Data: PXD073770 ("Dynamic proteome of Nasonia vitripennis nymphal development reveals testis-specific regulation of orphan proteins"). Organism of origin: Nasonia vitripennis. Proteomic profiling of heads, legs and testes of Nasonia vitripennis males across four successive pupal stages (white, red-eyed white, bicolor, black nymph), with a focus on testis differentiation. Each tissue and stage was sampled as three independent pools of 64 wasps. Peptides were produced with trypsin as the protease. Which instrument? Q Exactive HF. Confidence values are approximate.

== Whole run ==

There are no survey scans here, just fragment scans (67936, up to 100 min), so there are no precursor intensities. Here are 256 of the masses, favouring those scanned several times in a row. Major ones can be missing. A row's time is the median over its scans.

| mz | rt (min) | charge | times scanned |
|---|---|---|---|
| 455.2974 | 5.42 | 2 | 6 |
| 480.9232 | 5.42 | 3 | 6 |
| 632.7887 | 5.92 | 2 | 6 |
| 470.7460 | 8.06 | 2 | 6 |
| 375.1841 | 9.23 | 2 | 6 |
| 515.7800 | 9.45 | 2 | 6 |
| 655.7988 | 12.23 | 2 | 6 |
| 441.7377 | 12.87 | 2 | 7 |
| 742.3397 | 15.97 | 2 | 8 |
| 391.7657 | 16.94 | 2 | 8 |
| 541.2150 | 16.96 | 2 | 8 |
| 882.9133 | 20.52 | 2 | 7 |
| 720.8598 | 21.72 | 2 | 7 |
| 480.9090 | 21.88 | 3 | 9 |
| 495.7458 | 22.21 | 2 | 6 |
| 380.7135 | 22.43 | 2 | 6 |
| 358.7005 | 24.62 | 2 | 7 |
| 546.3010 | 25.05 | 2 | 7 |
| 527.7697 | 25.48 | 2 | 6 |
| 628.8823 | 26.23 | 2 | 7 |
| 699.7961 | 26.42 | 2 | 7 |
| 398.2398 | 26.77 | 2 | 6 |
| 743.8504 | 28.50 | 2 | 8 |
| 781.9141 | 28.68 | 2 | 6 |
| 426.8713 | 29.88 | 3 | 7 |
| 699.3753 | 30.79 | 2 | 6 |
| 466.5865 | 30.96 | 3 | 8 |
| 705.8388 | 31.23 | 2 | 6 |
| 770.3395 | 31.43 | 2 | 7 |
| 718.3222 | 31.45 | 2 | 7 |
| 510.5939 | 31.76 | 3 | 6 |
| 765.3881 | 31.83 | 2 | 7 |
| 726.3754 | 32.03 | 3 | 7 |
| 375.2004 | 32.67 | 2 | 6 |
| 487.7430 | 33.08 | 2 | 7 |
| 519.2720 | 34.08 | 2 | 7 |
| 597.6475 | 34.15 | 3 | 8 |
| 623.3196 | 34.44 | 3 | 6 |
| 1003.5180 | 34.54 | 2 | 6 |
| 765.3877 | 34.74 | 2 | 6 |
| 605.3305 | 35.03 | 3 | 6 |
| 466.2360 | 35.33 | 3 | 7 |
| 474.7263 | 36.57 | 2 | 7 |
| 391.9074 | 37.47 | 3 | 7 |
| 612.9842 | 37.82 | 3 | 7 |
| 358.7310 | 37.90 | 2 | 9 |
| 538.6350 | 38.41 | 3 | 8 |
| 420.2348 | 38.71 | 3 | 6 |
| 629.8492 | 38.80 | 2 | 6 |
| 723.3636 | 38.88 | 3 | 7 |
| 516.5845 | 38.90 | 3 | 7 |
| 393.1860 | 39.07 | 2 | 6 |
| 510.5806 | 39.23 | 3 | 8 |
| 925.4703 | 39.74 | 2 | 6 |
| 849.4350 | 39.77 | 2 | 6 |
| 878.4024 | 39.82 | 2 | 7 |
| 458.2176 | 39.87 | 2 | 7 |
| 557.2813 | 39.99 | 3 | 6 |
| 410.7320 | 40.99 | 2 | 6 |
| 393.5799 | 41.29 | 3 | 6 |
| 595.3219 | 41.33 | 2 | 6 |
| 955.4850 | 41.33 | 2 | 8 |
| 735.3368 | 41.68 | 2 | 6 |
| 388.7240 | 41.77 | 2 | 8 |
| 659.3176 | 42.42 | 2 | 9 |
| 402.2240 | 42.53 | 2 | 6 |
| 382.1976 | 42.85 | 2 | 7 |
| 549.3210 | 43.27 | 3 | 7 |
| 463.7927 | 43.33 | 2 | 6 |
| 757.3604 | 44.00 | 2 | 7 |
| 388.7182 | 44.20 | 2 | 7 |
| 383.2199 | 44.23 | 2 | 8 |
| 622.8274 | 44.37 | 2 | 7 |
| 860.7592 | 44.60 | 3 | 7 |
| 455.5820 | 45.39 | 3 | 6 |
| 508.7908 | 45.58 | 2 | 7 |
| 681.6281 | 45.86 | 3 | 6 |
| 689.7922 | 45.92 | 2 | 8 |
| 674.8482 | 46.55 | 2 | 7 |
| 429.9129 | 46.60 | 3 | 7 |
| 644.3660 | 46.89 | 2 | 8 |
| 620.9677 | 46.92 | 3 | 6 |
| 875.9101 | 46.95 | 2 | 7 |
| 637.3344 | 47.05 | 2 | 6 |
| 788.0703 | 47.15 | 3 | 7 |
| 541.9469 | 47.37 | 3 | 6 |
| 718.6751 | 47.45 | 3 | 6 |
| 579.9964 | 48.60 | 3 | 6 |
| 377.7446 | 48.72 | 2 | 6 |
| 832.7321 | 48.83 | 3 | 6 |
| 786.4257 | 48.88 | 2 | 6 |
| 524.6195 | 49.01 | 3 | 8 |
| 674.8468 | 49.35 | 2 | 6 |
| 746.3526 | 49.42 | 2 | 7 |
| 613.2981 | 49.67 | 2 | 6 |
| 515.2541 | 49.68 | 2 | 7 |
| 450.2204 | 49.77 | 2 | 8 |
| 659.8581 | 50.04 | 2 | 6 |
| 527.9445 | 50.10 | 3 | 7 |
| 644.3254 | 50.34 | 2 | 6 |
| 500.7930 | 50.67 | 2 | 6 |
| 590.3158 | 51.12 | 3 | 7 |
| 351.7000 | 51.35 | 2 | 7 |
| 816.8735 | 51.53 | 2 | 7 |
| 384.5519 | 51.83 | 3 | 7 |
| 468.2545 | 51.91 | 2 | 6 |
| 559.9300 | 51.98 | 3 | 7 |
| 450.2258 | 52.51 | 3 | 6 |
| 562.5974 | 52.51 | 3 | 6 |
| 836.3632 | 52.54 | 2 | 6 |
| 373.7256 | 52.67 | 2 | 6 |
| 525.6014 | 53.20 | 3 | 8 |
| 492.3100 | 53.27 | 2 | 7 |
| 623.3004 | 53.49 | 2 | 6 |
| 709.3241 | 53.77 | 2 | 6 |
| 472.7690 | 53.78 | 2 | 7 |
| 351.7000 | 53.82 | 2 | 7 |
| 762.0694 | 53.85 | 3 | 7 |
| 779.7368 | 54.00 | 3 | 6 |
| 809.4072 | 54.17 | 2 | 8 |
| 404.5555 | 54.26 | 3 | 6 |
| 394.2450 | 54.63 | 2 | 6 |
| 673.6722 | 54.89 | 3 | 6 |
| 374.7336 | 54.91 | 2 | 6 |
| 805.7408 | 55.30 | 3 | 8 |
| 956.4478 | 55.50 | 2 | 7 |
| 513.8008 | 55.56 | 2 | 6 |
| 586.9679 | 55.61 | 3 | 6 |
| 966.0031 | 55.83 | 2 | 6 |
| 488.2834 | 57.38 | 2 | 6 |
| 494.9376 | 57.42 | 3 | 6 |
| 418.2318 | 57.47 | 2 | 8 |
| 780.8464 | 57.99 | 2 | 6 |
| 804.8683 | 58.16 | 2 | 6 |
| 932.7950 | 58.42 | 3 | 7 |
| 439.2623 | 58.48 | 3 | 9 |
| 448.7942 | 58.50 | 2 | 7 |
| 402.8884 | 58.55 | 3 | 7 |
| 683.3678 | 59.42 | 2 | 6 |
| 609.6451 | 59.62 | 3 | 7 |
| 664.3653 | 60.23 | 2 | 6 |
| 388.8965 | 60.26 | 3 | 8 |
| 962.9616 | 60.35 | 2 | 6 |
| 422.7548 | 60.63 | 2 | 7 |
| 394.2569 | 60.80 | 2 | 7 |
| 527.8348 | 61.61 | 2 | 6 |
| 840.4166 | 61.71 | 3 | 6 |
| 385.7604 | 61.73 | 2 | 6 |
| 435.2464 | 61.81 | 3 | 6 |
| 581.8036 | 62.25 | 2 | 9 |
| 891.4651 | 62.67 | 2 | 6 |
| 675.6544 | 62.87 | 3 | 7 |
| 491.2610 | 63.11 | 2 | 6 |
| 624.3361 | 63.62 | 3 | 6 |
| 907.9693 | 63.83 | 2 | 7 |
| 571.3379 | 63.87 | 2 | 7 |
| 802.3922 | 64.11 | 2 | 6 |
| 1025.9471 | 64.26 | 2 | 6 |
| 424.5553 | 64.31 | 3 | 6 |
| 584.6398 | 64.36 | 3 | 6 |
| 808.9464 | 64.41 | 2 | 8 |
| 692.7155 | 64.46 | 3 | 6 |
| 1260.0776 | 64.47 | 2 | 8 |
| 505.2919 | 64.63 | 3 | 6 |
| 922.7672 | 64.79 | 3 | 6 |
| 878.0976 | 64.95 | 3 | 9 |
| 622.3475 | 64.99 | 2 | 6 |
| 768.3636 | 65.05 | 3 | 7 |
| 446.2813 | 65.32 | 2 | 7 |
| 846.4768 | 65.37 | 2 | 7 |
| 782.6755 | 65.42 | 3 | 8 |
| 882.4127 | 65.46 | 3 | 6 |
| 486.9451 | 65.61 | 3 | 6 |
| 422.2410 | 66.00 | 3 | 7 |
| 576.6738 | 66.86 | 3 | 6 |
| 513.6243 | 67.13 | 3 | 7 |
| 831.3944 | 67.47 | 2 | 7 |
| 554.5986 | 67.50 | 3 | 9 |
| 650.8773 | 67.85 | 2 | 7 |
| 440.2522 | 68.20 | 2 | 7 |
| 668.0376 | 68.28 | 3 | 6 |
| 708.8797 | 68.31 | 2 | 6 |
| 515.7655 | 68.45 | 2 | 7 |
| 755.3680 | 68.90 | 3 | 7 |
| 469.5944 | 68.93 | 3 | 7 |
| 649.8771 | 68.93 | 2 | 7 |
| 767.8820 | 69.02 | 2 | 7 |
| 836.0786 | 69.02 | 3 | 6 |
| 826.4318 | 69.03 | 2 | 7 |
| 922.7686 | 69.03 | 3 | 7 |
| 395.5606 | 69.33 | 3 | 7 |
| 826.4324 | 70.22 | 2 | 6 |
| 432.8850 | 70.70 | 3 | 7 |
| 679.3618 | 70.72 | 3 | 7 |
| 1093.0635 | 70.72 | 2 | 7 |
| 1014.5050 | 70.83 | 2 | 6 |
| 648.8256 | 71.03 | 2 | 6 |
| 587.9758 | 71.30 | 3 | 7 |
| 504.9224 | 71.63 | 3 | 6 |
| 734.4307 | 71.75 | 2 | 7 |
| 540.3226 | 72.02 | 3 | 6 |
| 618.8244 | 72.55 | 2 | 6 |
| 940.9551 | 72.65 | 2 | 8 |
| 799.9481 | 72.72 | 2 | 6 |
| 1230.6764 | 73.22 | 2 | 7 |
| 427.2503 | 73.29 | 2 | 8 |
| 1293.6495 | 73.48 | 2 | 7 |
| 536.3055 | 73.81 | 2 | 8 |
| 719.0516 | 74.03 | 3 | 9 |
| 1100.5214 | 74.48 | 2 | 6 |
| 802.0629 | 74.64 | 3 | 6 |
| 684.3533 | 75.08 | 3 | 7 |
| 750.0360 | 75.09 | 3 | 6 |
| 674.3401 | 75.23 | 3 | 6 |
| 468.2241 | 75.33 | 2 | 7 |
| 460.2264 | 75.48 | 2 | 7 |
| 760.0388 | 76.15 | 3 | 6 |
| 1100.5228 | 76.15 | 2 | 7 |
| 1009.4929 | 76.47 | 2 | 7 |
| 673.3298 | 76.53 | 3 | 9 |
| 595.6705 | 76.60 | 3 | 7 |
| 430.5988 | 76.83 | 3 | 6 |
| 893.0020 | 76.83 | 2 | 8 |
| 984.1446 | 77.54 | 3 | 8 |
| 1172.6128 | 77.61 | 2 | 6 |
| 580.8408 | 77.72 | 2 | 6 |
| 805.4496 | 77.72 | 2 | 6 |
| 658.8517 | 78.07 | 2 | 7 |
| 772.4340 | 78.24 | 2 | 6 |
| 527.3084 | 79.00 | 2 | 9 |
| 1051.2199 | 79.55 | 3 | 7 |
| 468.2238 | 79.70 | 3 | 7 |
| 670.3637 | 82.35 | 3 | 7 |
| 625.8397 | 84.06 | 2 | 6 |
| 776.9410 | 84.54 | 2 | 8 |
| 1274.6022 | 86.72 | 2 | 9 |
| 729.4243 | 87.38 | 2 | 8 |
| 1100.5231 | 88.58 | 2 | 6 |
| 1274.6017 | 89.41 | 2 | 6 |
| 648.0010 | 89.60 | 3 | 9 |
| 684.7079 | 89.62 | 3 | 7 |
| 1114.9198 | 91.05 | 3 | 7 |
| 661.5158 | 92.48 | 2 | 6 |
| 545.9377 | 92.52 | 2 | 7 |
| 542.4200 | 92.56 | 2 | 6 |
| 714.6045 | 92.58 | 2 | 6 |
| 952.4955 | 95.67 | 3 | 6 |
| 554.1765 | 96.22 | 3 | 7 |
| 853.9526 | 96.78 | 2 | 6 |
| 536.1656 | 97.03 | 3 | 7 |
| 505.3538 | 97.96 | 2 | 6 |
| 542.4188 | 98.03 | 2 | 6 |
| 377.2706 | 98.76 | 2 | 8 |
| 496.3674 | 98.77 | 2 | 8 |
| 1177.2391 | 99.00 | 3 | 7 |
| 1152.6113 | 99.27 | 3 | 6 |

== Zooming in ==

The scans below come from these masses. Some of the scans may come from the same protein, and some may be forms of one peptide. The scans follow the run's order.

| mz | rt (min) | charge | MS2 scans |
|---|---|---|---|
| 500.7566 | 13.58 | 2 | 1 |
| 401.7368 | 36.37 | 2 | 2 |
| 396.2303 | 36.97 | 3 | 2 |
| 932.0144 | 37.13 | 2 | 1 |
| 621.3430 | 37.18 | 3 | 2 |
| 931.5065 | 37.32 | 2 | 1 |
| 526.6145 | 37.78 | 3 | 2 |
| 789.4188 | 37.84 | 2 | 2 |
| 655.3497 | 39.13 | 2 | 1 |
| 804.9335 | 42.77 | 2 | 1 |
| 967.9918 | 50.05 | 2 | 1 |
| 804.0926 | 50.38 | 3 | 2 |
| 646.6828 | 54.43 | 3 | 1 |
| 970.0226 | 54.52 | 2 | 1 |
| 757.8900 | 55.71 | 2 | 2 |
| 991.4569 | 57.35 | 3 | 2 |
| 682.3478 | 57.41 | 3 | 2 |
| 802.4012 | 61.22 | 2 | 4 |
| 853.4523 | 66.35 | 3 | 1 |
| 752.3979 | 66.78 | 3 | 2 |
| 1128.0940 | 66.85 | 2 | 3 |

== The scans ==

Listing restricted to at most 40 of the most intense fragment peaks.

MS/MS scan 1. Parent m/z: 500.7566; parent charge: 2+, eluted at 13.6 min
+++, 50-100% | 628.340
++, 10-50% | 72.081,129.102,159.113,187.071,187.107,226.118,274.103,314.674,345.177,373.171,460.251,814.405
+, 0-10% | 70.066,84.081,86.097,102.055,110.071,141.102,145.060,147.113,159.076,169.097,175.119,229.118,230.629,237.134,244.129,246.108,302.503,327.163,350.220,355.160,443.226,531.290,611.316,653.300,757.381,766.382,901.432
Top candidate: VSGEPAPSTR
Estimated confidence: 99%
Close rivals: n/a
Peaks accounted for: {"y1 +R": 175.119, "y4 +PST": 460.251, "y5 +A": 531.290, "y6 +P": 628.340, "y6(2+)": 314.674, "y7 +E": 757.381, "y8 +G": 814.405, "y9 +S": 901.432, "b2 +VS": 187.107, "b3 +G": 244.129, "b4 +E": 373.171, "y4-NH3": 443.226, "y6-NH3": 611.316, "b2-H2O": 169.097, "b3-H2O": 226.118, "b4-H2O": 355.160, "a2": 159.113, "a4": 345.177, "int(SG)": 145.060, "int(GE-CO)": 159.076, "int(GE)": 187.071, "int(SGE)": 274.103, "imm(P)": 70.066, "imm(V)": 72.081, "imm(E)": 102.055}

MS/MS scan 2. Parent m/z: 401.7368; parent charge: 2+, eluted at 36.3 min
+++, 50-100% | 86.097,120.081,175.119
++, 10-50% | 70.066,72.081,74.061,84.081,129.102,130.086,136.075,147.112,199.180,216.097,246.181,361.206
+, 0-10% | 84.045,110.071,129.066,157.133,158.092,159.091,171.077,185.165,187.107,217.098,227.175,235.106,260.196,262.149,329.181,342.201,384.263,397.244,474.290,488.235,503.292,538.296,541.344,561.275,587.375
Top candidate: TNLIDVK
Estimated confidence: 99%
Close rivals: n/a
Peaks accounted for: {"y1 +K": 147.112, "y2 +V": 246.181, "y3 +D": 361.206, "y4 +I": 474.290, "y5 +L": 587.375, "b2 +TN": 216.097, "b3 +L": 329.181, "y1-H2O": 129.102, "y1-NH3": 130.086, "a1": 74.061, "int(LI-CO)": 199.180, "int(LI)": 227.175, "int(LID)": 342.201, "imm(V)": 72.081, "imm(K-NH3)": 84.081, "imm(L/I)": 86.097, "b2+i": 217.098}

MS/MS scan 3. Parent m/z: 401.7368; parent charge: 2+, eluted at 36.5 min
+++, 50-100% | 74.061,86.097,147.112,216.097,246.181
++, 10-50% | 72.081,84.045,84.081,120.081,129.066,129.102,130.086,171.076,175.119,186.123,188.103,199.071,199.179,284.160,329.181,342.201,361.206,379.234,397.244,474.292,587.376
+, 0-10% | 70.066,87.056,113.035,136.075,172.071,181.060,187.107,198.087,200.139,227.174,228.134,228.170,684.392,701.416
Same precursor as scan 2 and at about the same time. The peaks in common include scan 2's b2, b3, y1, y2, y3, y4 and y5.
Top candidate: TNLIDVK
Estimated confidence: 99%
Close rivals: n/a
Peaks accounted for: {"y1 +K": 147.112, "y2 +V": 246.181, "y3 +D": 361.206, "y4 +I": 474.292, "y5 +L": 587.376, "y6 +N": 701.416, "b2 +TN": 216.097, "b3 +L": 329.181, "y1-H2O": 129.102, "y1-NH3": 130.086, "y2-H2O": 228.170, "y6-NH3": 684.392, "b2-H2O": 198.087, "b2-NH3": 199.071, "a1": 74.061, "a2": 188.103, "int(LI-CO)": 199.179, "int(NL-CO)": 200.139, "int(LI)": 227.174, "int(NL)": 228.134, "int(LID)": 342.201, "imm(V)": 72.081, "imm(K-NH3)": 84.081, "imm(L/I)": 86.097, "imm(N)": 87.056}

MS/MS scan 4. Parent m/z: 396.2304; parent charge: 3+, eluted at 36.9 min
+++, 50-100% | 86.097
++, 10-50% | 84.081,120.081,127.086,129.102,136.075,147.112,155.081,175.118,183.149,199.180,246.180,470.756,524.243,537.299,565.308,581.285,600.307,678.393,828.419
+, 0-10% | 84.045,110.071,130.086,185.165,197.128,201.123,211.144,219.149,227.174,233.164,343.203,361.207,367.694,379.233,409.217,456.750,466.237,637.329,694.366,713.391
Against scan 2, this peptide measures about 384.21 Da heavier. Shared peaks include that scan's y1, y2 and y3. Shifted by that mass: that scan's b2 to 600.307 (b5 here), b3 to 713.391 (b6 here).
Top candidate: IDRTNLIDVK
Estimated confidence: 99%
Close rivals: n/a
Peaks accounted for: {"y1 +K": 147.112, "y2 +V": 246.180, "y3 +D": 361.207, "y9(2+)": 537.299, "b5": 600.307, "b6 +L": 713.391, "y1-H2O": 129.102, "y1-NH3": 130.086, "a2": 201.123, "imm(K-NH3)": 84.081, "imm(L/I)": 86.097}

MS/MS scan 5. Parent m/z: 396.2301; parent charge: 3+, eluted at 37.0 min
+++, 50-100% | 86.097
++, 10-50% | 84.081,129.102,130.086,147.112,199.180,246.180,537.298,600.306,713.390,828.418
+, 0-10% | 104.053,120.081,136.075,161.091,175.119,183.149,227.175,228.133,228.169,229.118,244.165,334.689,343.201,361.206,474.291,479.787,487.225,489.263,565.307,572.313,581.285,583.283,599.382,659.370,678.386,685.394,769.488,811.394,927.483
Same precursor as scan 4 and at about the same time. Recurring here: that scan's b5, b6, y1, y2, y3 and y9(2+).
Top candidate: IDRTNLIDVK
Estimated confidence: 99%
Close rivals: n/a
Peaks accounted for: {"y1 +K": 147.112, "y2 +V": 246.180, "y3 +D": 361.206, "y4 +I": 474.291, "y8(2+)": 479.787, "y9(2+) +D": 537.298, "b2 +ID": 229.118, "b5 +RTN": 600.306, "b6 +L": 713.390, "y1-H2O": 129.102, "y1-NH3": 130.086, "y2-H2O": 228.169, "b5-NH3": 583.283, "a5": 572.313, "a6": 685.394, "int(LI-CO)": 199.180, "int(LI)": 227.175, "int(NL)": 228.133, "int(DRTN)": 487.225, "imm(K-NH3)": 84.081, "imm(L/I)": 86.097}

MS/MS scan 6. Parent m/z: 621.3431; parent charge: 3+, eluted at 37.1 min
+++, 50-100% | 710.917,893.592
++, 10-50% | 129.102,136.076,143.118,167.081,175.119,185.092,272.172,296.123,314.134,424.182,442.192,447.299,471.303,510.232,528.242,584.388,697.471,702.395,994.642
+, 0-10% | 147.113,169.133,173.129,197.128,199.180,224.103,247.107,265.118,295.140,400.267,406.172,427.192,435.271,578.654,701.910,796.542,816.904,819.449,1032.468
Top candidate: AGPSEPSNQTPVIIAKPR
Estimated confidence: 99%
Close rivals: n/a
Peaks accounted for: {"y1 +R": 175.119, "y2 +P": 272.172, "y3 +K": 400.267, "y4 +A": 471.303, "y5 +I": 584.388, "y6 +I": 697.471, "y7 +V": 796.542, "y8 +P": 893.592, "y8(2+)": 447.299, "y9 +T": 994.642, "y13(2+)": 710.917, "y16(3+) +PSE": 578.654, "b5": 442.192, "y13-H2O(2+)": 701.910, "b4-H2O": 295.140, "b5-H2O": 424.182, "int(PS-H2O)": 167.081, "int(PV-CO)": 169.133, "int(PS)": 185.092, "int(PV)": 197.128, "int(PSE-H2O)": 296.123, "int(PSE)": 314.134, "int(PSNQ)": 427.192, "int(PSNQT)": 528.242}

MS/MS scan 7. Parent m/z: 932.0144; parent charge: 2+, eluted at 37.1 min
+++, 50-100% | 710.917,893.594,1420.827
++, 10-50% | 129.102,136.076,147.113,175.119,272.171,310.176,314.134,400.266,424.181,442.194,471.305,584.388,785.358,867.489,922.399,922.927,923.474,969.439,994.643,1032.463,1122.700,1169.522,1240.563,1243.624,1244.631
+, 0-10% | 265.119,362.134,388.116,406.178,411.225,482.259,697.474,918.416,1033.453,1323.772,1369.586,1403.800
Top candidate: AGPSEPSNQTPVIIAKPR at M+1
Estimated confidence: 99%
Close rivals: n/a
Peaks accounted for: {"y1 +R": 175.119, "y2 +P": 272.171, "y3 +K": 400.266, "y4 +A": 471.305, "y5 +I": 584.388, "y6 +I": 697.474, "y8 +PV": 893.594, "y9 +T": 994.643, "y10 +Q": 1122.700, "y12 +SN": 1323.772, "y13 +P": 1420.827, "y13(2+)": 710.917, "y16(2+) +PSE": 867.489, "b5": 442.194, "y13-NH3": 1403.800, "b5-H2O": 424.181, "int(PSE)": 314.134}

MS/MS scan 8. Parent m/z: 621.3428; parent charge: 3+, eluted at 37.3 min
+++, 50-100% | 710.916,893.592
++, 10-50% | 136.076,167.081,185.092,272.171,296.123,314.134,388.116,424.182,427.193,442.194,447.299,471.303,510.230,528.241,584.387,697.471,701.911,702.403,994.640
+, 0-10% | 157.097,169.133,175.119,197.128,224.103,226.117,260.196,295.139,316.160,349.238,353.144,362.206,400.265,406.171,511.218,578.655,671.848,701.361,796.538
The same precursor as scan 6 and at about the same time. Shared peaks include that scan's y5, y6, y7, y8, y8(2+), y9, y13(2+) and y16(3+).
Top candidate: AGPSEPSNQTPVIIAKPR
Estimated confidence: 99%
Close rivals: n/a
Peaks accounted for: {"y1 +R": 175.119, "y2 +P": 272.171, "y3 +K": 400.265, "y4 +A": 471.303, "y5 +I": 584.387, "y6 +I": 697.471, "y6(2+)": 349.238, "y7 +V": 796.538, "y8 +P": 893.592, "y8(2+)": 447.299, "y9 +T": 994.640, "y13(2+)": 710.916, "y16(3+) +PSE": 578.655, "b3 +AGP": 226.117, "b5 +SE": 442.194, "y13-H2O(2+)": 701.911, "y13-NH3(2+)": 702.403, "b4-H2O": 295.139, "b5-H2O": 424.182, "int(PS-CO)": 157.097, "int(PS-H2O)": 167.081, "int(PV-CO)": 169.133, "int(PS)": 185.092, "int(PV)": 197.128, "int(PSE-H2O)": 296.123, "int(PSE)": 314.134, "int(PSNQ)": 427.193, "int(PSNQT)": 528.241}

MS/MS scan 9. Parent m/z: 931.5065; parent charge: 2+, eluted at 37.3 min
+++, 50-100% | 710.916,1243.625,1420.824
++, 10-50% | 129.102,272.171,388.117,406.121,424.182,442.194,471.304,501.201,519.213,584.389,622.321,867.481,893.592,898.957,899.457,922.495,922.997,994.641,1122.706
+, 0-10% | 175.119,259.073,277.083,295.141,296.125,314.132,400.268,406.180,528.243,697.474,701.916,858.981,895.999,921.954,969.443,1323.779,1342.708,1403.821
Same neutral mass as scan 8, at another charge and at about the same time. The peaks in common include that scan's y2, y3, y4, y5, y6, y8, y9 and y13(2+).
Top candidate: AGPSEPSNQTPVIIAKPR
Estimated confidence: 99%
Close rivals: n/a
Peaks accounted for: {"y1 +R": 175.119, "y2 +P": 272.171, "y3 +K": 400.268, "y4 +A": 471.304, "y5 +I": 584.389, "y6 +I": 697.474, "y8 +PV": 893.592, "y9 +T": 994.641, "y10 +Q": 1122.706, "y12 +SN": 1323.779, "y13 +P": 1420.824, "y13(2+)": 710.916, "y16(2+) +PSE": 867.481, "y17(2+) +G": 895.999, "b5": 442.194, "y13-NH3": 1403.821, "y13-H2O(2+)": 701.916, "y16-NH3(2+)": 858.981, "b4-H2O": 295.141, "b5-H2O": 424.182, "p-H2O(2+)": 922.495, "p-NH3(2+)": 922.997, "int(PSNQT)": 528.243}

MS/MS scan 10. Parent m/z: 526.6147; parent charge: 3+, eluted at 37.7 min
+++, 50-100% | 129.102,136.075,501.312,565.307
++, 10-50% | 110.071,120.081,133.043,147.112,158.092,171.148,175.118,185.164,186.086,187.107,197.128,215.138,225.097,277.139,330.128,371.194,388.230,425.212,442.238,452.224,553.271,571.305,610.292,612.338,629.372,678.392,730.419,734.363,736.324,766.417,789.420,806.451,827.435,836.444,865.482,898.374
Top candidate: IKDVDYNTQLNVR
Estimated confidence: 98%
Close rivals: n/a
Peaks accounted for: {"y1 +R": 175.118, "y3 +NV": 388.230, "y4 +L": 501.312, "y5 +Q": 629.372, "y6 +T": 730.419, "b5": 571.305, "b6 +Y": 734.363, "y1-NH3": 158.092, "y5-NH3": 612.338, "y7-NH3": 827.435, "y9-NH3(2+)": 553.271, "p(2+)": 789.420, "int(DVD)": 330.128, "imm(Y)": 136.075}

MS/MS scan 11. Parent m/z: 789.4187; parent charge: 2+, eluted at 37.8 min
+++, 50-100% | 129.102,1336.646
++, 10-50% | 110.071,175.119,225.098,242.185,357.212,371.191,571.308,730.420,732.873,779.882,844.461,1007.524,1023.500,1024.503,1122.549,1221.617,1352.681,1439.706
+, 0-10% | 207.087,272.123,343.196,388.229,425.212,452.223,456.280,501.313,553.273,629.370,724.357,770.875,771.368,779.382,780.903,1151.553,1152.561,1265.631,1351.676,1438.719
The same neutral mass as scan 10, in a different charge state and at about the same time. The peaks in common include that scan's b5, y1, y3, y4, y5 and y6.
Top candidate: IKDVDYNTQLNVR
Estimated confidence: 99%
Close rivals: n/a
Peaks accounted for: {"y1 +R": 175.119, "y3 +NV": 388.229, "y4 +L": 501.313, "y5 +Q": 629.370, "y6 +T": 730.420, "y7 +N": 844.461, "y8 +Y": 1007.524, "y9 +D": 1122.549, "y10 +V": 1221.617, "y11 +D": 1336.646, "y12(2+) +K": 732.873, "b2 +IK": 242.185, "b3 +D": 357.212, "b4 +V": 456.280, "b5 +D": 571.308, "y12-NH3(2+)": 724.357, "p-NH3(2+)": 780.903, "int(KDV)": 343.196}
Apparently also in the isolation window: HSSLQGC(+57.02)QIINYR, 2+, precursor 788.39. Ions: b2 225.098, b4 425.212, y3 452.223, b5 553.273, y8 1023.500, y9 1151.553, y11 1351.676

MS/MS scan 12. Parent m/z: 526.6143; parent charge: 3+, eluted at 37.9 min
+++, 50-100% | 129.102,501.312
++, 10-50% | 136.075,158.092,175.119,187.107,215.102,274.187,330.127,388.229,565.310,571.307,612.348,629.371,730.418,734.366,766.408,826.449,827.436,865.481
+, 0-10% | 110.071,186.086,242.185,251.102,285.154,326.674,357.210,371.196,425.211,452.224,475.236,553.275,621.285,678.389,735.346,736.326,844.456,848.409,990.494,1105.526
The same precursor as scan 10 and at about the same time. The peaks in common include scan 10's b5, b6, y1, y3, y4, y5 and y6.
Top candidate: IKDVDYNTQLNVR
Estimated confidence: 98%
Close rivals: n/a
Peaks accounted for: {"y1 +R": 175.119, "y2 +V": 274.187, "y3 +N": 388.229, "y4 +L": 501.312, "y5 +Q": 629.371, "y6 +T": 730.418, "y7 +N": 844.456, "b2 +IK": 242.185, "b3 +D": 357.210, "b5 +VD": 571.307, "b6 +Y": 734.366, "b7 +N": 848.409, "b8(2+) +T": 475.236, "y1-NH3": 158.092, "y5-NH3": 612.348, "y7-H2O": 826.449, "y7-NH3": 827.436, "y8-NH3": 990.494, "y9-NH3": 1105.526, "int(DV-CO)": 187.107, "int(DV)": 215.102, "int(DVD)": 330.127, "imm(Y)": 136.075}

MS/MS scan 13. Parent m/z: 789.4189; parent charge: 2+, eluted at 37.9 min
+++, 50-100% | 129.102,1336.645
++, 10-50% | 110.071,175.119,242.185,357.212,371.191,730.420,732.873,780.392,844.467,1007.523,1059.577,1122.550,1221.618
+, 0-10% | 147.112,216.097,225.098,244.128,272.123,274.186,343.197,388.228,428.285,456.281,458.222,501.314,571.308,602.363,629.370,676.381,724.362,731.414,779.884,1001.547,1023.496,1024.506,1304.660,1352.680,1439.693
Same precursor as scan 11 and at about the same time. The peaks in common include scan 11's y5, y6, y7, y8, y9, y10, y11 and y12(2+).
Top candidate: IKDVDYNTQLNVR
Estimated confidence: 99%
Close rivals: n/a
Peaks accounted for: {"y1 +R": 175.119, "y2 +V": 274.186, "y3 +N": 388.228, "y4 +L": 501.314, "y5 +Q": 629.370, "y6 +T": 730.420, "y7 +N": 844.467, "y8 +Y": 1007.523, "y9 +D": 1122.550, "y10 +V": 1221.618, "y11 +D": 1336.645, "y12(2+) +K": 732.873, "b2 +IK": 242.185, "b3 +D": 357.212, "b4 +V": 456.281, "b5 +D": 571.308, "y12-NH3(2+)": 724.362, "a4": 428.285, "int(NT)": 216.097, "int(KD)": 244.128, "int(KDV)": 343.197, "int(KDVD)": 458.222}

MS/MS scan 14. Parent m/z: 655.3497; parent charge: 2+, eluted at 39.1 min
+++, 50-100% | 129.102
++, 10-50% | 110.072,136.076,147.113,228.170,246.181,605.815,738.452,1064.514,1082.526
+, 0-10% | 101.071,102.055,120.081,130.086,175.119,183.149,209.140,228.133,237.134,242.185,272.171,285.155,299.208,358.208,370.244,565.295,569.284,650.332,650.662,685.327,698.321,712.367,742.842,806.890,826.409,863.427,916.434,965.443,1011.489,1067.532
Top candidate: VKAGQNFGFDVK
Estimated confidence: 99%
Close rivals: n/a
Peaks accounted for: {"y1 +K": 147.113, "y2 +V": 246.181, "y5 +GFD": 565.295, "y6 +F": 712.367, "y7 +N": 826.409, "y9 +GQ": 1011.489, "y10 +A": 1082.526, "y11(2+) +K": 605.815, "b2 +VK": 228.170, "b3 +A": 299.208, "b10": 1064.514, "y1-H2O": 129.102, "y1-NH3": 130.086, "imm(Q)": 101.071, "imm(F)": 120.081}
Apparently also in the isolation window: HVANFEIAYDAEKDPNK, 3+, precursor 654.32. Ions: b2 237.134, y3 358.208, b5 569.284, b6 698.321, y8 916.434

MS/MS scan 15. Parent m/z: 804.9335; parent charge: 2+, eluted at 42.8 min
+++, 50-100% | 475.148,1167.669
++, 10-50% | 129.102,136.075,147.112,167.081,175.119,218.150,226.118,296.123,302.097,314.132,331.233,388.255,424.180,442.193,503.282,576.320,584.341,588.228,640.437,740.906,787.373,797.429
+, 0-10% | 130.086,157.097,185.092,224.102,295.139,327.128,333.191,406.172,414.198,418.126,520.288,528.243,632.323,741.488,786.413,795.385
Compared with scan 9, the neutral mass is about 253.15 Da lighter. Recurring here: scan 9's b5. Moved by the same mass, divided by the ion's charge: scan 9's y8 to 640.437 (y6 here), y9 to 741.488 (y7 here), y13 to 1167.669 (y11 here), y13(2+) to 584.341 (y11(2+) here), y16(2+) to 740.906 (y14(2+) here).
Top candidate: AGPSEPSNQTPVIIAK
Estimated confidence: 99%
Close rivals: n/a
Peaks accounted for: {"y1 +K": 147.112, "y2 +A": 218.150, "y3 +I": 331.233, "y6 +PVI": 640.437, "y7 +T": 741.488, "y11": 1167.669, "y11(2+)": 584.341, "y14(2+) +PSE": 740.906, "b3 +AGP": 226.118, "b5 +SE": 442.193, "y1-H2O": 129.102, "y1-NH3": 130.086, "b4-H2O": 295.139, "b5-H2O": 424.180, "a5": 414.198, "int(PS-CO)": 157.097, "int(PS-H2O)": 167.081, "int(PS)": 185.092, "int(PSE-H2O)": 296.123, "int(PSE)": 314.132, "int(PSNQT)": 528.243}

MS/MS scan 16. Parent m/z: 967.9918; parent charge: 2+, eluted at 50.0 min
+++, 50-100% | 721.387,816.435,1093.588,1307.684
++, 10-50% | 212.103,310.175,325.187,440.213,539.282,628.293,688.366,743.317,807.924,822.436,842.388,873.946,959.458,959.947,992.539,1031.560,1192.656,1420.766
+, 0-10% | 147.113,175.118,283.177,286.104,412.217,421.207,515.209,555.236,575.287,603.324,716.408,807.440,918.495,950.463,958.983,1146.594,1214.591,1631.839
Top candidate: STDPNLDVTGLTPGKEYK
Estimated confidence: 99%
Close rivals: n/a
Peaks accounted for: {"y1 +K": 147.113, "y2 +Y": 310.175, "y6": 721.387, "y7 +T": 822.436, "y9 +GL": 992.539, "y10 +T": 1093.588, "y11 +V": 1192.656, "y12 +D": 1307.684, "y13 +L": 1420.766, "y15(2+) +PN": 816.435, "y16(2+) +D": 873.946, "b5": 515.209, "b6 +L": 628.293, "b7 +D": 743.317, "b8 +V": 842.388, "b12": 1214.591, "y3-H2O": 421.207, "y8-NH3": 918.495, "y15-NH3(2+)": 807.924, "b3-H2O": 286.104, "p-H2O(2+)": 958.983, "int(PN)": 212.103, "int(PGK)": 283.177, "int(PNL)": 325.187, "int(PGKE)": 412.217, "int(DPNL)": 440.213, "int(PNLDV)": 539.282}
Apparently also in the isolation window: QESDNSEDPAFIQSVNR, 2+, precursor 968.44. Ions: y1 175.118, y5 603.324, y6 716.408, y9 1031.560, y10 1146.594

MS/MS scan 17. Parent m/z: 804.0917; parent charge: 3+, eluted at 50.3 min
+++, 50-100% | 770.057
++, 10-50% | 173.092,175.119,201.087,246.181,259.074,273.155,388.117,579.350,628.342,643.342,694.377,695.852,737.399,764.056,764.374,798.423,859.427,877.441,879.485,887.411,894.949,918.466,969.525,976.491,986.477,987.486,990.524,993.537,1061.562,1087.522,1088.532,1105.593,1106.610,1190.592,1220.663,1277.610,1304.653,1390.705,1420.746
Top candidate: AESGKYQIIAENINGKDVAYVK
Estimated confidence: 99%
Close rivals: n/a
Peaks accounted for: {"y2 +VK": 246.181, "y5 +VAY": 579.350, "y6 +D": 694.377, "y8 +GK": 879.485, "y9 +N": 993.537, "y10 +I": 1106.610, "y11 +N": 1220.663, "y13 +AE": 1420.746, "y17(2+)": 969.525, "y20(2+) +SGK": 1105.593, "y20(3+)": 737.399, "b2 +AE": 201.087, "b8": 877.441, "b9 +I": 990.524, "b10 +A": 1061.562, "b12 +EN": 1304.653, "b8-H2O": 859.427, "a2": 173.092, "p-NH3(3+)": 798.423, "int(SGK)": 273.155}
Apparently also in the isolation window: EM(+15.99)ELTVDEPIEER, 2+, precursor 803.37. Ions: y1 175.119, y5 643.342, y7 887.411, y8 986.477, y9 1087.522

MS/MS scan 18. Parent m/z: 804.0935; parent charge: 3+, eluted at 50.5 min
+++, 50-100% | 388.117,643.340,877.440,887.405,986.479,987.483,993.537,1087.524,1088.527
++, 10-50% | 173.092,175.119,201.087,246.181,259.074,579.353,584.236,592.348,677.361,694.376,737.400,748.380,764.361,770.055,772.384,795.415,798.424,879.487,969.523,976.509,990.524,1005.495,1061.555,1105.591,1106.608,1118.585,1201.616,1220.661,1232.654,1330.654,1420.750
Same precursor as scan 17 and at about the same time. Recurring here: that scan's y8, y9, y10, y11, y13, y17(2+), y20(2+) and y20(3+).
Top candidate: AESGKYQIIAENINGKDVAYVK
Estimated confidence: 99%
Close rivals: n/a
Peaks accounted for: {"y2 +VK": 246.181, "y5 +VAY": 579.353, "y6 +D": 694.376, "y8 +GK": 879.487, "y9 +N": 993.537, "y10 +I": 1106.608, "y11 +N": 1220.661, "y13 +AE": 1420.750, "y17(2+)": 969.523, "y20(2+) +SGK": 1105.591, "y20(3+)": 737.400, "b2 +AE": 201.087, "b7": 764.361, "b8 +I": 877.440, "b9 +I": 990.524, "b10 +A": 1061.555, "y9-NH3": 976.509, "a2": 173.092, "p-NH3(3+)": 798.424}
Apparently also in the isolation window: EM(+15.99)ELTVDEPIEER, 2+, precursor 803.37. Ions: y1 175.119, y5 643.340, y6 772.384, y7 887.405, y8 986.479, y9 1087.524

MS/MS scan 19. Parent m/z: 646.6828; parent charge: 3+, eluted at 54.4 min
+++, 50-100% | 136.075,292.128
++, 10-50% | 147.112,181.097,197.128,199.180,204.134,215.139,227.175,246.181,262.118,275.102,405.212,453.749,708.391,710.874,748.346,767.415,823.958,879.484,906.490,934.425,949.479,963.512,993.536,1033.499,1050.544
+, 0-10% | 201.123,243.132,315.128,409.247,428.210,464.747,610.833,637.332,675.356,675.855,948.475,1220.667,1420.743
Compared with scan 17, the neutral mass is about 472.23 Da lighter. The peaks in common include scan 17's y2, y8, y9, y11 and y13. Shifted by that mass: scan 17's b8 to 405.212 (b3 here).
Top candidate: YQIIAENINGKDVAYVK
Estimated confidence: 99%
Close rivals: n/a
Peaks accounted for: {"y1 +K": 147.112, "y2 +V": 246.181, "y3 +Y": 409.247, "y8": 879.484, "y9 +N": 993.536, "y11 +NI": 1220.667, "y11(2+)": 610.833, "y12(2+) +E": 675.356, "y13 +A": 1420.743, "y13(2+)": 710.874, "y14(2+) +I": 767.415, "y15(2+) +I": 823.958, "b2 +YQ": 292.128, "b3 +I": 405.212, "b2-NH3": 275.102, "int(II-CO)": 199.180, "int(II)": 227.175, "int(AEN)": 315.128, "int(IAEN)": 428.210, "imm(Y)": 136.075, "y12(2+)+i": 675.855}

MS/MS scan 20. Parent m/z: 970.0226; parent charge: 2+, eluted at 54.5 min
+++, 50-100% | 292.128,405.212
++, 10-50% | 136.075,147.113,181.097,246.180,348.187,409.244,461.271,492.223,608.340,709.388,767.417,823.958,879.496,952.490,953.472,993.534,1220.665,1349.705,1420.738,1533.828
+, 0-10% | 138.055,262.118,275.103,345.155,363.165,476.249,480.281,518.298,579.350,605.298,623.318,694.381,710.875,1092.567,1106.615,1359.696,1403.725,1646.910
Top candidate: YQIIAENINGKDVAYVK at M+1
Estimated confidence: 99%
Close rivals: n/a
Peaks accounted for: {"y1 +K": 147.113, "y2 +V": 246.180, "y3 +Y": 409.244, "y4 +A": 480.281, "y5 +V": 579.350, "y6 +D": 694.381, "y8 +GK": 879.496, "y9 +N": 993.534, "y10 +I": 1106.615, "y11 +N": 1220.665, "y12 +E": 1349.705, "y13 +A": 1420.738, "y13(2+)": 710.875, "y14 +I": 1533.828, "y14(2+)": 767.417, "y15 +I": 1646.910, "y15(2+)": 823.958, "b2 +YQ": 292.128, "b3 +I": 405.212, "b4 +I": 518.298, "b12": 1359.696, "y13-NH3": 1403.725, "b2-NH3": 275.103, "imm(Y)": 136.075}

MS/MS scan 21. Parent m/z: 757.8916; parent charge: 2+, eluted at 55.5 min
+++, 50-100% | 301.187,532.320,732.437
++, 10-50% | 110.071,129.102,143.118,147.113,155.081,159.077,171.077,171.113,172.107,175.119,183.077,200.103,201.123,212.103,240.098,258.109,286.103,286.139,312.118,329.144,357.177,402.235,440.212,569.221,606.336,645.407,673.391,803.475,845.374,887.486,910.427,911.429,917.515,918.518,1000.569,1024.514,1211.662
Compared with scan 16, the neutral mass is about 420.20 Da lighter. Recurring here: scan 16's y1. Shifted by that mass: that scan's y6 to 301.187 (y3 here), y7 to 402.235 (y4 here), y10 to 673.391 (y7 here), y12 to 887.486 (y9 here), y13 to 1000.569 (y10 here).
Top candidate: STDPNLDVTGLTPGK
Estimated confidence: 99%
Close rivals: n/a
Peaks accounted for: {"y1 +K": 147.113, "y3 +PG": 301.187, "y4 +T": 402.235, "y7 +TGL": 673.391, "y9 +DV": 887.486, "y10 +L": 1000.569, "y12 +PN": 1211.662, "y12(2+)": 606.336, "y1-H2O": 129.102, "b2-H2O": 171.077, "b3-H2O": 286.103, "int(DPNL)": 440.212}

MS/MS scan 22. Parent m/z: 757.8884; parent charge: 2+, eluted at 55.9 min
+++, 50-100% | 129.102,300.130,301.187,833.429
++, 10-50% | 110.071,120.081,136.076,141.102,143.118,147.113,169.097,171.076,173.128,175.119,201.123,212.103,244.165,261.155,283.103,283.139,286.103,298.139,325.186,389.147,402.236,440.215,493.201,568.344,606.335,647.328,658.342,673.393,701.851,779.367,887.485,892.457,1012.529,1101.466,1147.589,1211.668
The same precursor as scan 21 and at about the same time. Recurring here: that scan's y1, y3, y4, y7, y9, y12 and y12(2+).
Top candidate: STDPNLDVTGLTPGK
Estimated confidence: 90%
Close rivals: n/a
Peaks accounted for: {"y1 +K": 147.113, "y3 +PG": 301.187, "y4 +T": 402.236, "y7 +TGL": 673.393, "y9 +DV": 887.485, "y12 +PNL": 1211.668, "y12(2+)": 606.335, "y1-H2O": 129.102, "b2-H2O": 171.076, "b3-H2O": 286.103, "int(PNL)": 325.186, "int(DPNL)": 440.215}

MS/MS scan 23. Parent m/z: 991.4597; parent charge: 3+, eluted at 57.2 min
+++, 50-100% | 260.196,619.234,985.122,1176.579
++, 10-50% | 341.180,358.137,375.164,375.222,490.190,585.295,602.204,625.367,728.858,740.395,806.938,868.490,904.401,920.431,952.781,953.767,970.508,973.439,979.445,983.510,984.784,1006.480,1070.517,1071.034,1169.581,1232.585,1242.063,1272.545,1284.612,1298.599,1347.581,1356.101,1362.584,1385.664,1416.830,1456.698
Top candidate: NPYDEPDKPTDLEATDWDKDHIDLK at M+2
Estimated confidence: 99%
Close rivals: n/a
Peaks accounted for: {"y2 +LK": 260.196, "y3 +D": 375.222, "y5 +HI": 625.367, "y6 +D": 740.395, "y7 +K": 868.490, "y8 +D": 983.510, "y9 +W": 1169.581, "y9(2+)": 585.295, "y10 +D": 1284.612, "y11 +T": 1385.664, "y12 +A": 1456.698, "y12(2+)": 728.858, "y17(2+)": 1006.480, "y18(2+) +K": 1070.517, "y20(2+) +PD": 1176.579, "y23(3+) +YDE": 920.431, "y24(3+) +P": 952.781, "b3 +NPY": 375.164, "b4 +D": 490.190, "b5 +E": 619.234, "b11": 1272.545, "b22(2+)": 1298.599, "b23(2+) +D": 1356.101, "y21-NH3(2+)": 1232.585, "b3-NH3": 358.137, "b5-NH3": 602.204, "b23-NH3(2+)": 1347.581, "p-H2O(3+)": 984.784, "p-NH3(3+)": 985.122, "int(PDK)": 341.180}

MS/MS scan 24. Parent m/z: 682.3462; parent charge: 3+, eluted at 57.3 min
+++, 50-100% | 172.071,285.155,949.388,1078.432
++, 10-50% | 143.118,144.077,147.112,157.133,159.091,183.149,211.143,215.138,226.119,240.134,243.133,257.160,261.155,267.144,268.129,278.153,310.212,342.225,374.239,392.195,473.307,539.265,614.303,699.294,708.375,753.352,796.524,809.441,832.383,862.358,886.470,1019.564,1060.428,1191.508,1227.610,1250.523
Top candidate: WSPPKNDGGSPITGYIVEK
Estimated confidence: 60%
Close rivals: n/a
Peaks accounted for: {"y1 +K": 147.112, "y7": 809.441, "y9 +PI": 1019.564, "y17(2+)": 886.470, "imm(W)": 159.091}
Apparently also in the isolation window: NGLESYC(+57.02)FNMK, 2+, precursor 681.79. Ions: b2 172.071, y2 278.153, b3 285.155, y3 392.195, y4 539.265, y5 699.294, y6 862.358, y7 949.388, y8 1078.432

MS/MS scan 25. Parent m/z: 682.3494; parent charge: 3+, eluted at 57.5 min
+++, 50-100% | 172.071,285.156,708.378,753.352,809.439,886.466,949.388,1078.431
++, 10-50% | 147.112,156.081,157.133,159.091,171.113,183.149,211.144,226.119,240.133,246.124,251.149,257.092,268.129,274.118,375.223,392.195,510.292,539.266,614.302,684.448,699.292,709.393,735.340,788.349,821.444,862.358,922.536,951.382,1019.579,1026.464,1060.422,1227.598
Top candidate: WSPPKNDGGSPITGYIVEK
Estimated confidence: 90%
Close rivals: n/a
Peaks accounted for: {"y1 +K": 147.112, "y3 +VE": 375.223, "y7": 809.439, "y9 +PI": 1019.579, "y9(2+)": 510.292, "y17(2+)": 886.466, "b2 +WS": 274.118, "b10": 1026.464, "a2": 246.124, "imm(W)": 159.091}
Apparently also in the isolation window: NGLESYC(+57.02)FNMK, 2+, precursor 681.79. Ions: b2 172.071, b3 285.156, y3 392.195, y4 539.266, y5 699.292, y6 862.358, y7 949.388, y8 1078.431

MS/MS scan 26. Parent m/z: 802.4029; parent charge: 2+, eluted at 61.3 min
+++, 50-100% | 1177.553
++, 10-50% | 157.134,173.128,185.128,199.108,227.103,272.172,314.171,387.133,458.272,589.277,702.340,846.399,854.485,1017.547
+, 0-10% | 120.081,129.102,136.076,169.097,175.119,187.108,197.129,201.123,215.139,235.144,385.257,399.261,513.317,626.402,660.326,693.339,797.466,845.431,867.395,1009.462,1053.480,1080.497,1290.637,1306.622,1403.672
Top candidate: ALEIPAYGESDSPVR
Estimated confidence: 98%
Close rivals: n/a
Peaks accounted for: {"y1 +R": 175.119, "y4 +SPV": 458.272, "y6 +SD": 660.326, "y8 +GE": 846.399, "y9 +Y": 1009.462, "y10 +A": 1080.497, "y11 +P": 1177.553, "y11(2+)": 589.277, "y12 +I": 1290.637, "b2 +AL": 185.128, "b3 +E": 314.171, "a2": 157.134, "int(PA)": 169.097, "int(PV)": 197.129, "imm(Y)": 136.076}
Apparently also in the isolation window: SLPEC(+57.02)YGGNLQIPR, 2+, precursor 802.40. Ions: b2 201.123, y2 272.172, y3 385.257, y4 513.317, y5 626.402, y7 797.466, y8 854.485, y9 1017.547, y11 1306.622, y12 1403.672

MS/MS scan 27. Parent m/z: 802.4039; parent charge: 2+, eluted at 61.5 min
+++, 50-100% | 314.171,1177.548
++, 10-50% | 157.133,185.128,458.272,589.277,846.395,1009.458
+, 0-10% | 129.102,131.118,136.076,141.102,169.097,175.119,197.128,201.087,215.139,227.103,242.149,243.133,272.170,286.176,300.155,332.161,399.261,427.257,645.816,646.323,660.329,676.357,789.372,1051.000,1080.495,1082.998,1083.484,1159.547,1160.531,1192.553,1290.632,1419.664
Same precursor as scan 26 and at about the same time. Recurring here: scan 26's y4, y6, y8, y9, y10, y11, y11(2+) and y12.
Top candidate: ALEIPAYGESDSPVR
Estimated confidence: 99%
Close rivals: n/a
Peaks accounted for: {"y1 +R": 175.119, "y4 +SPV": 458.272, "y6 +SD": 660.329, "y7 +E": 789.372, "y8 +G": 846.395, "y9 +Y": 1009.458, "y10 +A": 1080.495, "y11 +P": 1177.548, "y11(2+)": 589.277, "y12 +I": 1290.632, "y12(2+)": 645.816, "y13 +E": 1419.664, "b2 +AL": 185.128, "b3 +E": 314.171, "b4 +I": 427.257, "y11-H2O": 1159.547, "y11-NH3": 1160.531, "a2": 157.133, "a3": 286.176, "a4": 399.261, "int(PA-CO)": 141.102, "int(PA)": 169.097, "int(PV)": 197.128, "int(LE-CO)": 215.139, "int(LE)": 243.133, "int(PAY)": 332.161, "imm(Y)": 136.076, "y12(2+)+i": 646.323}

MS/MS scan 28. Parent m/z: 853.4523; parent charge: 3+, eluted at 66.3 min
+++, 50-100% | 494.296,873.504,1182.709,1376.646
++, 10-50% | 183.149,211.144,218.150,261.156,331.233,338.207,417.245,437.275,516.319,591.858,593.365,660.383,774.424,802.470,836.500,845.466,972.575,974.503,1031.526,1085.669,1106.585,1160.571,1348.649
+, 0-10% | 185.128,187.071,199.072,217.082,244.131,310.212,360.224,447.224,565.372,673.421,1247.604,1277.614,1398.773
Top candidate: FRVSAVNAEGESEPLVAEQTIIAK
Estimated confidence: 99%
Close rivals: n/a
Peaks accounted for: {"y2 +AK": 218.150, "y3 +I": 331.233, "y6 +QTI": 673.421, "y7 +E": 802.470, "y8 +A": 873.504, "y9 +V": 972.575, "y11 +PL": 1182.709, "y11(2+)": 591.858, "y13 +SE": 1398.773, "b6": 660.383, "b7 +N": 774.424, "b8 +A": 845.466, "b9 +E": 974.503, "b10 +G": 1031.526, "b11 +E": 1160.571, "b12 +S": 1247.604, "b13 +E": 1376.646, "a13": 1348.649, "int(PL-CO)": 183.149, "int(IA)": 185.128, "int(EG)": 187.071, "int(ES-H2O)": 199.072, "int(PL)": 211.144, "int(ES)": 217.082, "int(PLV)": 310.212}

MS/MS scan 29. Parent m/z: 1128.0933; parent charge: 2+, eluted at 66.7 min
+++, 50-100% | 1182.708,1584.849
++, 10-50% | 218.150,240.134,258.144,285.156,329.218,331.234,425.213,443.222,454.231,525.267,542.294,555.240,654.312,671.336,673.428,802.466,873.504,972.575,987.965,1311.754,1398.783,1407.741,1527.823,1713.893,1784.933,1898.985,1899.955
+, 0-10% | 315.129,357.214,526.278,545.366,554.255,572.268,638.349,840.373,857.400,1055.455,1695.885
Compared with scan 28, this peptide measures about 303.16 Da lighter. Shared peaks include scan 28's y2, y3, y6, y7, y8, y9, y11 and y13. Moved by the same mass: scan 28's b6 to 357.214 (b4 here), b8 to 542.294 (b6 here), b9 to 671.336 (b7 here), b11 to 857.400 (b9 here).
Top candidate: VSAVNAEGESEPLVAEQTIIAK
Estimated confidence: 99%
Close rivals: n/a
Peaks accounted for: {"y2 +AK": 218.150, "y3 +I": 331.234, "y5 +TI": 545.366, "y6 +Q": 673.428, "y7 +E": 802.466, "y8 +A": 873.504, "y9 +V": 972.575, "y11 +PL": 1182.708, "y12 +E": 1311.754, "y13 +S": 1398.783, "y14 +E": 1527.823, "y15 +G": 1584.849, "y16 +E": 1713.893, "y17 +A": 1784.933, "y18 +N": 1898.985, "b3 +VSA": 258.144, "b4 +V": 357.214, "b6 +NA": 542.294, "b7 +E": 671.336, "b9 +GE": 857.400, "y16-H2O": 1695.885, "b3-H2O": 240.134, "b5-NH3": 454.231, "b6-NH3": 525.267, "b7-NH3": 654.312, "b9-NH3": 840.373, "b11-H2O": 1055.455, "a4": 329.218, "int(AVN)": 285.156, "int(NAE)": 315.129, "int(PLVAEQ)": 638.349}

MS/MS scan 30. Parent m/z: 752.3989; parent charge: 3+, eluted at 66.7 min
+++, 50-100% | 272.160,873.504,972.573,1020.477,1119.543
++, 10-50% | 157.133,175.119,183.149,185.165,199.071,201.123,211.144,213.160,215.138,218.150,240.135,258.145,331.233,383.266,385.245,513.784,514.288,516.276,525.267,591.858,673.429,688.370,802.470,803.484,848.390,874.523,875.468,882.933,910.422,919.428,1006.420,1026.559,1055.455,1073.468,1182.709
The same neutral mass as scan 29, in a different charge state and at about the same time. Recurring here: that scan's b3, y2, y3, y6, y7, y8, y9 and y11.
Top candidate: VSAVNAEGESEPLVAEQTIIAK
Estimated confidence: 90%
Close rivals: n/a
Peaks accounted for: {"y2 +AK": 218.150, "y3 +I": 331.233, "y6 +QTI": 673.429, "y7 +E": 802.470, "y8 +A": 873.504, "y9 +V": 972.573, "y11 +PL": 1182.709, "y11(2+)": 591.858, "b3 +VSA": 258.145, "b11": 1073.468, "y2-NH3": 201.123, "b3-H2O": 240.135, "b6-NH3": 525.267, "b11-H2O": 1055.455}

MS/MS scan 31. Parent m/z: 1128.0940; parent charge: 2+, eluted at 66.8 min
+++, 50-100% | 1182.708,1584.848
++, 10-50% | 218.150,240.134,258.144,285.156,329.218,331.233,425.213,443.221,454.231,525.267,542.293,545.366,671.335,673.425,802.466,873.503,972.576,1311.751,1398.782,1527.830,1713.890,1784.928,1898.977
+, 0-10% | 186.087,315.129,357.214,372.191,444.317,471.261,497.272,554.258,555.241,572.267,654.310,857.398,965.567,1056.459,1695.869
Same precursor as scan 29 and at about the same time. The peaks in common include scan 29's y11, y12, y13, y14, y15, y16, y17 and y18.
Top candidate: VSAVNAEGESEPLVAEQTIIAK
Estimated confidence: 99%
Close rivals: n/a
Peaks accounted for: {"y2 +AK": 218.150, "y3 +I": 331.233, "y4 +I": 444.317, "y5 +T": 545.366, "y6 +Q": 673.425, "y7 +E": 802.466, "y8 +A": 873.503, "y9 +V": 972.576, "y11 +PL": 1182.708, "y12 +E": 1311.751, "y13 +S": 1398.782, "y14 +E": 1527.830, "y15 +G": 1584.848, "y16 +E": 1713.890, "y17 +A": 1784.928, "y18 +N": 1898.977, "b3 +VSA": 258.144, "b4 +V": 357.214, "b5 +N": 471.261, "b6 +A": 542.293, "b7 +E": 671.335, "b9 +GE": 857.398, "y16-H2O": 1695.869, "b3-H2O": 240.134, "b5-NH3": 454.231, "b6-NH3": 525.267, "b7-NH3": 654.310, "a4": 329.218, "int(NA)": 186.087, "int(AVN)": 285.156, "int(NAE)": 315.129}

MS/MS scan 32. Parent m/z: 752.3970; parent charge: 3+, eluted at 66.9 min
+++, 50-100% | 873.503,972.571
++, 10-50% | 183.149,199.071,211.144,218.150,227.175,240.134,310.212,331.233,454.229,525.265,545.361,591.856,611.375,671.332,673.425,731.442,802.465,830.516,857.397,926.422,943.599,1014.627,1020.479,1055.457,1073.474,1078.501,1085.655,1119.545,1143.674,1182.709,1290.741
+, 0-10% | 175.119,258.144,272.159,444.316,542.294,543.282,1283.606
Same neutral mass as scan 29, at another charge and at about the same time. Shared peaks include scan 29's y2, y3, y5, y6, y7, y8, y9 and y11.
Top candidate: VSAVNAEGESEPLVAEQTIIAK
Estimated confidence: 99%
Close rivals: n/a
Peaks accounted for: {"y2 +AK": 218.150, "y3 +I": 331.233, "y4 +I": 444.316, "y5 +T": 545.361, "y6 +Q": 673.425, "y7 +E": 802.465, "y8 +A": 873.503, "y9 +V": 972.571, "y10 +L": 1085.655, "y11 +P": 1182.709, "y11(2+)": 591.856, "b3 +VSA": 258.144, "b6 +VNA": 542.294, "b7 +E": 671.332, "b9 +GE": 857.397, "b11 +SE": 1073.474, "b13 +PL": 1283.606, "b3-H2O": 240.134, "b5-NH3": 454.229, "b6-NH3": 525.265, "b10-H2O": 926.422, "b11-H2O": 1055.457, "int(PL-CO)": 183.149, "int(PL)": 211.144, "int(II)": 227.175, "int(PLV)": 310.212}

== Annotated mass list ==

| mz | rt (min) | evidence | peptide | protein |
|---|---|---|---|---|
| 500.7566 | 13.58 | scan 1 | VSGEPAPSTR | non-specific serine/threonine protein kinase (A0A7M7T6N7) |
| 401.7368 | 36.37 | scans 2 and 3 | TNLIDVK | non-specific serine/threonine protein kinase (A0A7M7T6N7) |
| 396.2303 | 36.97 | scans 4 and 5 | IDRTNLIDVK | non-specific serine/threonine protein kinase (A0A7M7T6N7) |
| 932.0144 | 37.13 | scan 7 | AGPSEPSNQTPVIIAKPR at M+1 | non-specific serine/threonine protein kinase (A0A7M7T6N7) |
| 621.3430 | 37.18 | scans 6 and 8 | AGPSEPSNQTPVIIAKPR | non-specific serine/threonine protein kinase (A0A7M7T6N7) |
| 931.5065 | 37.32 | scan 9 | AGPSEPSNQTPVIIAKPR | non-specific serine/threonine protein kinase (A0A7M7T6N7) |
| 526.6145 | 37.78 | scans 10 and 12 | IKDVDYNTQLNVR | non-specific serine/threonine protein kinase (A0A7M7T6N7) |
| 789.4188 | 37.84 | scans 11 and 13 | IKDVDYNTQLNVR | non-specific serine/threonine protein kinase (A0A7M7T6N7) |
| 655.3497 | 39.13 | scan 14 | VKAGQNFGFDVK | non-specific serine/threonine protein kinase (A0A7M7T6N7) |
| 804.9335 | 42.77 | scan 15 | AGPSEPSNQTPVIIAK | non-specific serine/threonine protein kinase (A0A7M7T6N7) |
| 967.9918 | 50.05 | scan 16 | STDPNLDVTGLTPGKEYK | non-specific serine/threonine protein kinase (A0A7M7T6N7) |
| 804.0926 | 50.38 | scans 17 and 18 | AESGKYQIIAENINGKDVAYVK | non-specific serine/threonine protein kinase (A0A7M7T6N7) |
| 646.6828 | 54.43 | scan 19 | YQIIAENINGKDVAYVK | non-specific serine/threonine protein kinase (A0A7M7T6N7) |
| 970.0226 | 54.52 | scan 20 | YQIIAENINGKDVAYVK at M+1 | non-specific serine/threonine protein kinase (A0A7M7T6N7) |
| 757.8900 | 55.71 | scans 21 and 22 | STDPNLDVTGLTPGK | non-specific serine/threonine protein kinase (A0A7M7T6N7) |
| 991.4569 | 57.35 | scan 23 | NPYDEPDKPTDLEATDWDKDHIDLK at M+2 | non-specific serine/threonine protein kinase (A0A7M7T6N7) |
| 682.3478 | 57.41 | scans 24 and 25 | WSPPKNDGGSPITGYIVEK | non-specific serine/threonine protein kinase (A0A7M7T6N7) |
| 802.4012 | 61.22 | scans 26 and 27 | ALEIPAYGESDSPVR | non-specific serine/threonine protein kinase (A0A7M7T6N7) |
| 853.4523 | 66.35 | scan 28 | FRVSAVNAEGESEPLVAEQTIIAK | non-specific serine/threonine protein kinase (A0A7M7T6N7) |
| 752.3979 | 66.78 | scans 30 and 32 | VSAVNAEGESEPLVAEQTIIAK | non-specific serine/threonine protein kinase (A0A7M7T6N7) |
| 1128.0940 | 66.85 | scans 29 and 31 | VSAVNAEGESEPLVAEQTIIAK | non-specific serine/threonine protein kinase (A0A7M7T6N7) |

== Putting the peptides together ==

- Scans 1, 2, 3, 4, 5, 6, 7, 8, 9, 10, 11, 12, 13, 14, 15, 16, 17, 18, 19, 20, 21, 22, 23, 25, 26, 27, 28, 29, 30, 31 and 32: 16 peptides of non-specific serine/threonine protein kinase (A0A7M7T6N7). These scans cover residues 5282-5367, 5377-5391, 5413-5430, 5436-5467, 5483-5495 and 5500-5521 of its 9453 residues. Scan 24 may belong here too.